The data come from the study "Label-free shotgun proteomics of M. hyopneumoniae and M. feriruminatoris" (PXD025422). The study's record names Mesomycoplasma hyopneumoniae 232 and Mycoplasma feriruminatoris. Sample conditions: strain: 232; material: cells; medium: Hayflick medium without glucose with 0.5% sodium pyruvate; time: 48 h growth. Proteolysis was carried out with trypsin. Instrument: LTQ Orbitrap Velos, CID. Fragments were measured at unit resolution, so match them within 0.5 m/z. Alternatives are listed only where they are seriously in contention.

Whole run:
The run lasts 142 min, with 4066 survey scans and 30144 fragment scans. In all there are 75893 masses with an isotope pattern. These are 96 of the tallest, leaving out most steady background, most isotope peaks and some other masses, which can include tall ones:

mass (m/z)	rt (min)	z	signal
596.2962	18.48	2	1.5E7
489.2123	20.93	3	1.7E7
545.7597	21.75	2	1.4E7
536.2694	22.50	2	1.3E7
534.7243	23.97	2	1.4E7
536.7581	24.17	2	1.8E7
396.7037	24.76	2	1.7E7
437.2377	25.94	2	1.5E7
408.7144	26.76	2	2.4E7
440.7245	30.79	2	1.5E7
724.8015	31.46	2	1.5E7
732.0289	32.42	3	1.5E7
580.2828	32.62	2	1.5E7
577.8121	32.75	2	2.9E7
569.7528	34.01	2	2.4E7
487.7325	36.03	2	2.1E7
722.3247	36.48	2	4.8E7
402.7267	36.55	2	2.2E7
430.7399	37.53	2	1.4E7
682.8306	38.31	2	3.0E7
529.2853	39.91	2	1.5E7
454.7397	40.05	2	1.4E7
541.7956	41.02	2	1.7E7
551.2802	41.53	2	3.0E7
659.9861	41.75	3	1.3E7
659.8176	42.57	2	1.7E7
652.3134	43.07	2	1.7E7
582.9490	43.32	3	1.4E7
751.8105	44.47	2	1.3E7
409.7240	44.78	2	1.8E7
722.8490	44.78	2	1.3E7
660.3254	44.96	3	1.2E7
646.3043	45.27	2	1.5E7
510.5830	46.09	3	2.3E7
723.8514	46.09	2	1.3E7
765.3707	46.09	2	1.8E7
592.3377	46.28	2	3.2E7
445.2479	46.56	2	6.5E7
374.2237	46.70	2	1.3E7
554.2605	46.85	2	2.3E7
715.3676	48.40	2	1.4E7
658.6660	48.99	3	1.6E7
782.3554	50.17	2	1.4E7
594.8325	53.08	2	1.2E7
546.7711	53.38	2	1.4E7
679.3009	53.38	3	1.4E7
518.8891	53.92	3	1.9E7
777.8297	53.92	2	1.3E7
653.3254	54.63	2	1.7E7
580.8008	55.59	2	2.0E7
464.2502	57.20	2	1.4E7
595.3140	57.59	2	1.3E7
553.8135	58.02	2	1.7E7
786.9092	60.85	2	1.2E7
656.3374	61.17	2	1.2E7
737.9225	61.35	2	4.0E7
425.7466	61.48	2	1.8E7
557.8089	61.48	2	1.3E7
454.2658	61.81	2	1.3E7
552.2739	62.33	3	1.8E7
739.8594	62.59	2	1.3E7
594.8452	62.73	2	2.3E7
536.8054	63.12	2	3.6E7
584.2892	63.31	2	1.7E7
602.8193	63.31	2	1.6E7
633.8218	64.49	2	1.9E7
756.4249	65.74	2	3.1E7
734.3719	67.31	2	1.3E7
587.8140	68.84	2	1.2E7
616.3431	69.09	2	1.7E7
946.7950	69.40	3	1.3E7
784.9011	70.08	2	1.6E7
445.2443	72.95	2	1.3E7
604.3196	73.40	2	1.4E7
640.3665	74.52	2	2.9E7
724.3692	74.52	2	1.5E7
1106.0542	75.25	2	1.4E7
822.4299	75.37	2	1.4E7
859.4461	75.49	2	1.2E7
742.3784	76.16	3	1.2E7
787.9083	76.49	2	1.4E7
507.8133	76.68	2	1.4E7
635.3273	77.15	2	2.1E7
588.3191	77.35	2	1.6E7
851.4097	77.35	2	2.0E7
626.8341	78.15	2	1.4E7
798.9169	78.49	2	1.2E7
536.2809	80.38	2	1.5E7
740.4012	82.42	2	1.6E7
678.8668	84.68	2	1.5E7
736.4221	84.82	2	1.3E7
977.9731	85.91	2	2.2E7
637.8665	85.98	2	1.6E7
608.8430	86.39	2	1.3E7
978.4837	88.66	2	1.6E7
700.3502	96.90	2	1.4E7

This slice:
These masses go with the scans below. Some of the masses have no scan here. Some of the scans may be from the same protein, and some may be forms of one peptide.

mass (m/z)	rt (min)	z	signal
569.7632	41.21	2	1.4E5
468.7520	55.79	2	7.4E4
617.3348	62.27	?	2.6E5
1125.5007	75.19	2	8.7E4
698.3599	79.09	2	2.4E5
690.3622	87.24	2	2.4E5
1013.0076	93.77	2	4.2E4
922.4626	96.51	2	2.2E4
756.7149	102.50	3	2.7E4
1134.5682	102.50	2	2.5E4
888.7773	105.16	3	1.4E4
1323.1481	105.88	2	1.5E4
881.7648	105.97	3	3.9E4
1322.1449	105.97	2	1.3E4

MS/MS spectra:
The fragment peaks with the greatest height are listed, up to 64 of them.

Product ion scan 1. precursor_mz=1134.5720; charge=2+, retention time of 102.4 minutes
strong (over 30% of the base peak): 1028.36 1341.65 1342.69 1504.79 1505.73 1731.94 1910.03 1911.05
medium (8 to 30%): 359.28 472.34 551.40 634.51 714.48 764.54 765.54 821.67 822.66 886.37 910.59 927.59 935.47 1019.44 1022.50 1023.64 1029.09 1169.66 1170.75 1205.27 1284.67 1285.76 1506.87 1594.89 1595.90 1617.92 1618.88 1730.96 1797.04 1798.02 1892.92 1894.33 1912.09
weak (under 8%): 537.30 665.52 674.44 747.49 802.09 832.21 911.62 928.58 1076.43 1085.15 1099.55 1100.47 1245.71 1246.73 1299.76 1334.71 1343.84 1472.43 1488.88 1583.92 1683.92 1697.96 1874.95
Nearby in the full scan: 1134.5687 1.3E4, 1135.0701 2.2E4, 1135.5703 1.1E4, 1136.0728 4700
Fragment matches: {"359.28": "y3", "472.34": "y4", "674.44": "y6", "821.67": "y7", "935.47": "y8", "1022.50": "y9", "1169.66": "y10", "1284.67": "y11", "1341.65": "y12", "1504.79": "y13", "1617.92": "y14", "1730.96": "y15", "1028.36": "y18^2", "1085.15": "y19^2", "764.54": "b7", "927.59": "b8", "1099.55": "b10", "1246.73": "b11", "1594.89": "b14", "1797.04": "b16", "1910.03": "b17", "634.51": "b6-17", "747.49": "b7-17", "910.59": "b8-17", "1892.92": "b17-17", "911.62": "b8-17 13C", "928.58": "b8 13C", "1023.64": "y9 13C", "1170.75": "y10 13C", "1285.76": "y11 13C", "1342.69": "y12 13C", "1505.73": "y13 13C", "1595.90": "b14 13C", "1798.02": "b16 13C", "1911.05": "b17 13C"}
Putative peptide: VNPNILLYGDFSNFSDLPSR [0.99]

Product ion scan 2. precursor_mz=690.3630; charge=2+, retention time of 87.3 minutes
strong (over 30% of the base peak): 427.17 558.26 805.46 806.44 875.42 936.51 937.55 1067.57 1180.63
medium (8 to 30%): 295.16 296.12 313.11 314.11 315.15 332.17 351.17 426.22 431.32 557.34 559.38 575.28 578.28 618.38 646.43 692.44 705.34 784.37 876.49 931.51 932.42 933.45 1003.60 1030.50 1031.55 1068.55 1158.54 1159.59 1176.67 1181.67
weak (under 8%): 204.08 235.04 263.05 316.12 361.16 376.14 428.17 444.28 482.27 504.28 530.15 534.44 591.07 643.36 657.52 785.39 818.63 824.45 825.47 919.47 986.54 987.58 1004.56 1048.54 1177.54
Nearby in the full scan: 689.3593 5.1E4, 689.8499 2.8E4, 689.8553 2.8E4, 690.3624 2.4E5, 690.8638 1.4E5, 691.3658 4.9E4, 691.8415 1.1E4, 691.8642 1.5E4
Fragment matches: {"204.08": "y2", "332.17": "y3", "431.32": "y4", "578.28": "y5", "692.44": "y6", "805.46": "y7", "936.51": "y8", "1067.57": "y9", "534.44": "y9^2", "1180.63": "y10", "313.11": "b3", "444.28": "b4", "575.28": "b5", "1048.54": "b9", "1176.67": "b10", "315.15": "y3-17", "919.47": "y8-17", "295.16": "b3-18", "296.12": "b3-17", "426.22": "b4-18", "427.17": "b4-17", "557.34": "b5-18", "558.26": "b5-17", "784.37": "b7-18", "931.51": "b8-18", "932.42": "b8-17", "1030.50": "b9-18", "1158.54": "b10-18", "428.17": "b4-17 13C", "559.38": "b5-17 13C", "806.44": "y7 13C", "933.45": "b8-17 13C", "937.55": "y8 13C", "1068.55": "y9 13C", "1177.54": "b10 13C", "1181.67": "y10 13C"}
Putative peptide: QALMMINFVQGK [0.99]

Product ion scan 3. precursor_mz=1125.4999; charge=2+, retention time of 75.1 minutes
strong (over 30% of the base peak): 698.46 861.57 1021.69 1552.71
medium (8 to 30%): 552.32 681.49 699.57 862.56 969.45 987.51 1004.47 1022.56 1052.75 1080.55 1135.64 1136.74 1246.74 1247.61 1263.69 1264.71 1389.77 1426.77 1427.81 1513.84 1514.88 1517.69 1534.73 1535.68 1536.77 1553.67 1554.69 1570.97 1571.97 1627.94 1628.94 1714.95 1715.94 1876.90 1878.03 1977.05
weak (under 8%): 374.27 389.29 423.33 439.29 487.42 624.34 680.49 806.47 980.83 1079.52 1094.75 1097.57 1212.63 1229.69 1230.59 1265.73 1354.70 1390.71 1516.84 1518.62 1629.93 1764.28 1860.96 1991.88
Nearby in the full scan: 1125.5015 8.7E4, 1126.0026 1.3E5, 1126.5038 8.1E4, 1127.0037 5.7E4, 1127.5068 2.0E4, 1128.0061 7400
Fragment matches: {"374.27": "y3", "487.42": "y4", "698.46": "y6", "861.57": "y7", "1021.69": "y8", "1135.64": "y9", "1263.69": "y10", "1426.77": "y11", "1513.84": "y12", "1570.97": "y13", "1627.94": "y14", "1714.95": "y15", "1977.05": "y17", "389.29": "b3", "987.51": "b9", "1229.69": "b11", "1389.77": "b12", "1552.71": "b13", "1876.90": "b16", "681.49": "y6-17", "1246.74": "y10-17", "806.47": "b8-18", "969.45": "b9-18", "1097.57": "b10-18", "1212.63": "b11-17", "1534.73": "b13-18", "1535.68": "b13-17", "699.57": "y6 13C", "862.56": "y7 13C", "1022.56": "y8 13C", "1136.74": "y9 13C", "1230.59": "b11 13C", "1247.61": "y10-17 13C", "1264.71": "y10 13C", "1390.71": "b12 13C", "1427.81": "y11 13C", "1514.88": "y12 13C", "1536.77": "b13-17 13C", "1553.67": "b13 13C", "1571.97": "y13 13C", "1628.94": "y14 13C", "1715.94": "y15 13C", "1878.03": "b16 13C"}
Putative peptide: IC[+57.0215]DFSGGSYQNC[+57.0215]YPNLNIK [0.99]

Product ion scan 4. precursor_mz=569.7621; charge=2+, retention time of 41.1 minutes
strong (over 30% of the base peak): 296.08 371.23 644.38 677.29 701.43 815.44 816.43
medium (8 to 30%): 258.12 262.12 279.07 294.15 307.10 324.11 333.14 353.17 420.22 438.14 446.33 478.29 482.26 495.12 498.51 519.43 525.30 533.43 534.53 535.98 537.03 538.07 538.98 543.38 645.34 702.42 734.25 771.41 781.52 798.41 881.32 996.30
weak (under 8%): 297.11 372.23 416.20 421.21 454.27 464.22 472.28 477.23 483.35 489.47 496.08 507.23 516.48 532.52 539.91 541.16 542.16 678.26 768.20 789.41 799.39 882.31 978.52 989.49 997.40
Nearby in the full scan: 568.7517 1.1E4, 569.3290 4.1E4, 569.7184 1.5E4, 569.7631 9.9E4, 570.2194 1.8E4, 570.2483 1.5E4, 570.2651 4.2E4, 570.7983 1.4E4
Fragment matches: {"262.12": "y2", "333.14": "y3", "446.33": "y4", "644.38": "y6", "701.43": "y7", "815.44": "y8", "978.52": "y9", "324.11": "b2", "438.14": "b3", "495.12": "b4", "798.41": "y8-17", "420.22": "b3-18", "477.23": "b4-18", "789.41": "b7-17", "296.08": "a2", "645.34": "y6 13C", "702.42": "y7 13C", "799.39": "y8-17 13C", "816.43": "y8 13C"}
Putative peptide: C[+57.0215]YNGPTLADK [0.99]

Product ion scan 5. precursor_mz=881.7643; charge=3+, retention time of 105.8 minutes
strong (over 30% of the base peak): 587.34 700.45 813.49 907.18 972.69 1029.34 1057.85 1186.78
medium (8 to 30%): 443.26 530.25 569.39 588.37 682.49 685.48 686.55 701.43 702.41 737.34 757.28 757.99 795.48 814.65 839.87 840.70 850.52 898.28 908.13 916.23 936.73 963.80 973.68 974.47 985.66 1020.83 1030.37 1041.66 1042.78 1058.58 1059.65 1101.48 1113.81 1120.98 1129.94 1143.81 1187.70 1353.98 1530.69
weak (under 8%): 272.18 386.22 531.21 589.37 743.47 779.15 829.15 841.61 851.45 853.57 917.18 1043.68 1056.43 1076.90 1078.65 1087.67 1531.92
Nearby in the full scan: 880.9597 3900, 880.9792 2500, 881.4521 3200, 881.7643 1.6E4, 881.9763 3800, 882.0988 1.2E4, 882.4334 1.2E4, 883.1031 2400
Fragment matches: {"272.18": "y2", "386.22": "y3", "443.26": "y4", "530.25": "y5", "587.34": "y6", "700.45": "y7", "813.49": "y8", "985.66": "y10", "779.15": "y15^2", "1087.67": "b10", "1530.69": "b14", "916.23": "b17^2", "972.69": "b18^2", "1029.34": "b19^2", "1057.85": "b20^2", "1101.48": "b21^2", "1129.94": "b22^2", "1186.78": "b23^2", "569.39": "y6-18", "795.48": "y8-18", "936.73": "y18-18^2", "737.34": "b7-17", "907.18": "b17-18^2", "531.21": "y5 13C", "588.37": "y6 13C", "701.43": "y7 13C", "814.65": "y8 13C"}
Putative peptide: SGNSFNFGYLNDTIQTAIIGSGNPR [0.99]

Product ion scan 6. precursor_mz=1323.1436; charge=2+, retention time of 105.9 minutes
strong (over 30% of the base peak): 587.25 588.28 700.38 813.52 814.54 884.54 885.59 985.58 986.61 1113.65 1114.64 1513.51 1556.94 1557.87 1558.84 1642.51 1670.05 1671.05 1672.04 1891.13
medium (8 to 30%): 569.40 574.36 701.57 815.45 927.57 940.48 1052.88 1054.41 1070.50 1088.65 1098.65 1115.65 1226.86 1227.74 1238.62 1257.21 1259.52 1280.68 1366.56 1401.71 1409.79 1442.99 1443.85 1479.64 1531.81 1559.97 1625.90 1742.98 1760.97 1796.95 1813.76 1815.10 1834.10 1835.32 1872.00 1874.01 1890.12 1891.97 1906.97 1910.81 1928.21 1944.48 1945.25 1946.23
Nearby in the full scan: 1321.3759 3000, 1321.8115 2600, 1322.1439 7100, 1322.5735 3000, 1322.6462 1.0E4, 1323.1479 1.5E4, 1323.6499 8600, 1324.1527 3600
Fragment matches: {"587.25": "y6", "700.38": "y7", "813.52": "y8", "884.54": "y9", "985.58": "y10", "1113.65": "y11", "1226.86": "y12", "1442.99": "y14", "1557.87": "y15", "1671.05": "y16", "1834.10": "y17", "1891.13": "y18", "1531.81": "b14", "1760.97": "b16", "569.40": "y6-18", "1874.01": "y18-17", "1070.50": "b10-17", "1401.71": "b13-17", "1813.76": "b17-18", "588.28": "y6 13C", "701.57": "y7 13C", "885.59": "y9 13C", "1443.85": "y14 13C", "1558.84": "y15 13C", "1672.04": "y16 13C", "1891.97": "y18 13C"}
Putative peptide: SGNSFNFGYLN[+0.9840]DTIQTAIIGSGNPR isolated at M+1 [0.40]; SGNSFN[+0.9840]FGYLNDTIQTAIIGSGNPR isolated at M+1 [0.25]; SGN[+0.9840]SFNFGYLNDTIQTAIIGSGNPR isolated at M+1 [0.25]

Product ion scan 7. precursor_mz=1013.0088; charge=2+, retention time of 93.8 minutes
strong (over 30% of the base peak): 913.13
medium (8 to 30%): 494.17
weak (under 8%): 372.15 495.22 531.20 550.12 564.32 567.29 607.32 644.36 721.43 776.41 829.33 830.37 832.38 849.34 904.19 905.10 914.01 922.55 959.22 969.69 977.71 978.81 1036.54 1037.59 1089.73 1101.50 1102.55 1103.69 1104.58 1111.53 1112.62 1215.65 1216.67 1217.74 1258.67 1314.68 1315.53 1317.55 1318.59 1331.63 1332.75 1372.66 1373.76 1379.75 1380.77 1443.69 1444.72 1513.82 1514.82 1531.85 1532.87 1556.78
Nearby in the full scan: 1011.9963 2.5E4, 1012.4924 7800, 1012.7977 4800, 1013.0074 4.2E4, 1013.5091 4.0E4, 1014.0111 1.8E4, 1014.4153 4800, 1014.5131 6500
Fragment matches: {"494.17": "y4", "607.32": "y5", "721.43": "y6", "1111.53": "y9", "1258.67": "y10", "1372.66": "y11", "1443.69": "y12", "913.13": "y16^2", "904.19": "y16-18^2", "495.22": "y4 13C", "1112.62": "y9 13C", "1373.76": "y11 13C", "1444.72": "y12 13C"}
Putative peptide: SIPGNIANFDFQNLPYSK [0.99]

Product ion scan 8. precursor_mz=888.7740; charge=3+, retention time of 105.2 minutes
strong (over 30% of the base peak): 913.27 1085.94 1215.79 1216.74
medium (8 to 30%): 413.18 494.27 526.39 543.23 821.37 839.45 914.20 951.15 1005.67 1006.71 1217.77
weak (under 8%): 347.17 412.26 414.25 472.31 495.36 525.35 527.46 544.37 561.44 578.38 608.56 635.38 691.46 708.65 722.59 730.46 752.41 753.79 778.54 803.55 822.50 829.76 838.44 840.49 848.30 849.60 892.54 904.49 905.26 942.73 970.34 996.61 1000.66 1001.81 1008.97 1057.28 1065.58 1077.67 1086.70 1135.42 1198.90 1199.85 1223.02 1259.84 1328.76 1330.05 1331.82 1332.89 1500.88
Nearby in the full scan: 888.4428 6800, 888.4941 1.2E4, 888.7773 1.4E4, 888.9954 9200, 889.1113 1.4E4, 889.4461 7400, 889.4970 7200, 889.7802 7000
Fragment matches: {"494.27": "y4", "849.60": "y7", "996.61": "y8", "722.59": "y12^2", "913.27": "y16^2", "1057.28": "y19^2", "839.45": "b8", "1085.94": "b20^2", "1215.79": "b22^2", "821.37": "b8-18", "495.36": "y4 13C", "822.50": "b8-18 13C", "840.49": "b8 13C"}
Putative peptide: FAAYVSSIPGN[+0.9840]IANFDFQNLPYSK [0.35]; FAAYVSSIPGNIAN[+0.9840]FDFQNLPYSK [0.30]; FAAYVSSIPGNIANFDFQN[+0.9840]LPYSK [0.05]

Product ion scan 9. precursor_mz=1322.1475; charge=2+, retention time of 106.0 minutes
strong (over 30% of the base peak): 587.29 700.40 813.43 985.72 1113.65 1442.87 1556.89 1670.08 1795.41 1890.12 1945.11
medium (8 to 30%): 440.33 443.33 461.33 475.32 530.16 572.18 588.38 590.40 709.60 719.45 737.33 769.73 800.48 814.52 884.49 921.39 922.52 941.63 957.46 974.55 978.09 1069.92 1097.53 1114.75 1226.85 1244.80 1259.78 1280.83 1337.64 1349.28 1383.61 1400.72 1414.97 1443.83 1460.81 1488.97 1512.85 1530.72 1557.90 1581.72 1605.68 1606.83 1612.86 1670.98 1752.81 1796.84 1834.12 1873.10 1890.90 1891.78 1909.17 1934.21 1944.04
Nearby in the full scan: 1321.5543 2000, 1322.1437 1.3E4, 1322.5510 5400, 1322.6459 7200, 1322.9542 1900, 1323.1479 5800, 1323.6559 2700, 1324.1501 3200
The same neutral mass as scan 5, at another charge and at about the same time. Recurring here: that scan's b14, y4, y5, y6, y7, y8 and y10.
Fragment matches: {"443.33": "y4", "530.16": "y5", "587.29": "y6", "700.40": "y7", "813.43": "y8", "884.49": "y9", "985.72": "y10", "1113.65": "y11", "1226.85": "y12", "1442.87": "y14", "1556.89": "y15", "1670.08": "y16", "1890.12": "y18", "974.55": "b9", "1530.72": "b14", "1944.04": "b18", "1873.10": "y18-17", "475.32": "b5-18", "590.40": "b6-17", "737.33": "b7-17", "957.46": "b9-17", "1400.72": "b13-17", "1512.85": "b14-18", "588.38": "y6 13C", "814.52": "y8 13C", "1114.75": "y11 13C", "1443.83": "y14 13C", "1557.90": "y15 13C", "1670.98": "y16 13C"}
Putative peptide: SGNSFNFGYLNDTIQTAIIGSGNPR [0.99]

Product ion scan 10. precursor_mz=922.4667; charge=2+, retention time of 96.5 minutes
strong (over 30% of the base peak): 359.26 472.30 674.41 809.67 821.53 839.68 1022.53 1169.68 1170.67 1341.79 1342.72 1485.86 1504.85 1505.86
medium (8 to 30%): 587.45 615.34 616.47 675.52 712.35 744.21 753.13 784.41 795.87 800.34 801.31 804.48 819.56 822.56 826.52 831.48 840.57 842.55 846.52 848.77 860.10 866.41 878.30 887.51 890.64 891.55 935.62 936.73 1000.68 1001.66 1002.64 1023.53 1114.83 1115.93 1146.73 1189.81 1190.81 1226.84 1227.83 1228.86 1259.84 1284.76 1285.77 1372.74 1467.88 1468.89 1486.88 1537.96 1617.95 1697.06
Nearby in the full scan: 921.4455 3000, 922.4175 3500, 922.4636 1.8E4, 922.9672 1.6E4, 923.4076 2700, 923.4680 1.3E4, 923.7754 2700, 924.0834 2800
Relative to scan 1, the neutral mass is about 424.21 Da lighter. Recurring here: scan 1's y7, y8, y9, y10, y11, y12, y13 and y14. Moved by the same mass: that scan's b10 to 675.52 (b6 here), b11 to 822.56 (b7 here), b14 to 1170.67 (b10 here), b16 to 1372.74 (b12 here), b17 to 1485.86 (b13 here).
Fragment matches: {"359.26": "y3", "472.30": "y4", "587.45": "y5", "674.41": "y6", "821.53": "y7", "935.62": "y8", "1022.53": "y9", "1169.68": "y10", "1284.76": "y11", "1341.79": "y12", "1504.85": "y13", "753.13": "y13^2", "1617.95": "y14", "809.67": "y14^2", "675.52": "b6", "822.56": "b7", "1170.67": "b10", "1372.74": "b12", "1485.86": "b13", "891.55": "b8-18", "1467.88": "b13-18", "1468.89": "b13-17", "804.48": "b7-18 or y7-17", "936.73": "y8 13C", "1285.77": "y11 13C", "1342.72": "y12 13C", "1486.88": "b13 13C", "1505.86": "y13 13C"}
Putative peptide: ILLYGDFSNFSDLPSR [0.99]

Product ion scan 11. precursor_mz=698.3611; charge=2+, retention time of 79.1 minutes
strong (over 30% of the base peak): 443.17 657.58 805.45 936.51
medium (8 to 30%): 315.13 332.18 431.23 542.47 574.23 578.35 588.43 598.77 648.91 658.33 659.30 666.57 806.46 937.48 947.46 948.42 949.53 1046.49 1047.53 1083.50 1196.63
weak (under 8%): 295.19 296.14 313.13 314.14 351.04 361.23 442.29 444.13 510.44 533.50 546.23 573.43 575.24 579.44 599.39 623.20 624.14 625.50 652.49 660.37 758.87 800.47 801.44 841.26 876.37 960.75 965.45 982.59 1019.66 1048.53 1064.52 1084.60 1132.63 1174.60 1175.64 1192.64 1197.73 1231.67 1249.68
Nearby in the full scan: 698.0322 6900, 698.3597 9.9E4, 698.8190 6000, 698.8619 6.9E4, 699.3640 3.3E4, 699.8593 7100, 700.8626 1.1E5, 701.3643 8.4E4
Compared with scan 2, the neutral mass is about 16.00 Da heavier. Shared peaks include scan 2's b3, y3, y4, y5, y7 and y8. Moved by the same mass, divided by the ion's charge: scan 2's b9 to 1064.52, b10 to 1192.64, y9 to 1083.50, y9^2 to 542.47, y10 to 1196.63.
Fragment matches: {"332.18": "y3", "431.23": "y4", "578.35": "y5", "805.45": "y7", "936.51": "y8", "1083.50": "y9", "542.47": "y9^2", "1196.63": "y10", "598.77": "y10^2", "313.13": "b3", "965.45": "b8", "1064.52": "b9", "1192.64": "b10", "314.14": "y3-18", "315.13": "y3-17", "295.19": "b3-18", "296.14": "b3-17", "442.29": "b4-18", "443.17": "b4-17", "574.23": "b5-17", "800.47": "b7-18", "947.46": "b8-18", "948.42": "b8-17", "1046.49": "b9-18", "1047.53": "b9-17", "1174.60": "b10-18", "1231.67": "b11-18", "444.13": "b4-17 13C", "575.24": "b5-17 13C", "579.44": "y5 13C", "806.46": "y7 13C", "937.48": "y8 13C", "949.53": "b8-17 13C", "1048.53": "b9-17 13C", "1084.60": "y9 13C", "1197.73": "y10 13C"}
Putative peptide: QALM[+15.9949]MINFVQGK [0.98]

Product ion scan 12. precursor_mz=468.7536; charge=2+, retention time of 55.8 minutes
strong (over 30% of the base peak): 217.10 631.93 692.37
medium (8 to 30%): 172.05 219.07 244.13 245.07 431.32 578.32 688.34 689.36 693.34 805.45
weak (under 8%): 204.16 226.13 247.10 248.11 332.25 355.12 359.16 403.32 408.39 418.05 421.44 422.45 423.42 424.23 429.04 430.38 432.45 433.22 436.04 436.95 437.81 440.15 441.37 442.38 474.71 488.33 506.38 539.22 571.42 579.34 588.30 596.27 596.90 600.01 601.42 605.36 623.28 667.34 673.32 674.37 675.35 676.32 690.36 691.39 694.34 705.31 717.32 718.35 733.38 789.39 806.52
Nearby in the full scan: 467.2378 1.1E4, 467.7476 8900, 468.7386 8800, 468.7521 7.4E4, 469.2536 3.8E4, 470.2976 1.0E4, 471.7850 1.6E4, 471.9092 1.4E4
Compared with scan 2, the neutral mass is about 443.22 Da lighter. Recurring here: that scan's y2, y3, y4, y5, y6 and y7. Shifted by that mass: scan 2's b9 to 605.36 (b5 here), b10 to 733.38 (b6 here).
Fragment matches: {"204.16": "y2", "332.25": "y3", "431.32": "y4", "578.32": "y5", "692.37": "y6", "805.45": "y7", "245.07": "b2", "359.16": "b3", "506.38": "b4", "605.36": "b5", "733.38": "b6", "675.35": "y6-17", "588.30": "b5-17", "217.10": "a2", "432.45": "y4 13C", "579.34": "y5 13C", "693.34": "y6 13C", "806.52": "y7 13C"}
Putative peptide: MINFVQGK [0.99]

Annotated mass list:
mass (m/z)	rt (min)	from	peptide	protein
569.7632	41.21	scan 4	C[+57.0215]YNGPTLADK	mhp605
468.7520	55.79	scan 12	MINFVQGK	mhp605
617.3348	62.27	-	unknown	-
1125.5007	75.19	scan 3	IC[+57.0215]DFSGGSYQNC[+57.0215]YPNLNIK	mhp605
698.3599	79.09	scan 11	QALM[+15.9949]MINFVQGK	mhp605
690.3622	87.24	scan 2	QALMMINFVQGK	mhp605
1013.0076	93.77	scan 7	SIPGNIANFDFQNLPYSK	mhp605
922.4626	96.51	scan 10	ILLYGDFSNFSDLPSR	mhp605
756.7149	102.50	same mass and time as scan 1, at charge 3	VNPNILLYGDFSNFSDLPSR	mhp605
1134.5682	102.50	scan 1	VNPNILLYGDFSNFSDLPSR	mhp605
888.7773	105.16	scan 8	FAAYVSSIPGN[+0.9840]IANFDFQNLPYSK (only a guess)	mhp605, if the peptide is right
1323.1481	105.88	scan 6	SGNSFNFGYLN[+0.9840]DTIQTAIIGSGNPR isolated at M+1 (uncertain)	mhp605
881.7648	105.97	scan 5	SGNSFNFGYLNDTIQTAIIGSGNPR	mhp605
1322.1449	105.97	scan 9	SGNSFNFGYLNDTIQTAIIGSGNPR	mhp605

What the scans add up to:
- Scans 1, 2, 3, 4, 5, 6, 7, 9, 10, 11 and 12: 8 peptides of Alkaline amylopullulanas (mhp605, Q5ZZV2, Mesomycoplasma hyopneumoniae). These scans cover residues 352-371, 379-403, 422-439, 458-467, 486-497 and 511-529 of its 666 residues. Scan 8 may belong here too.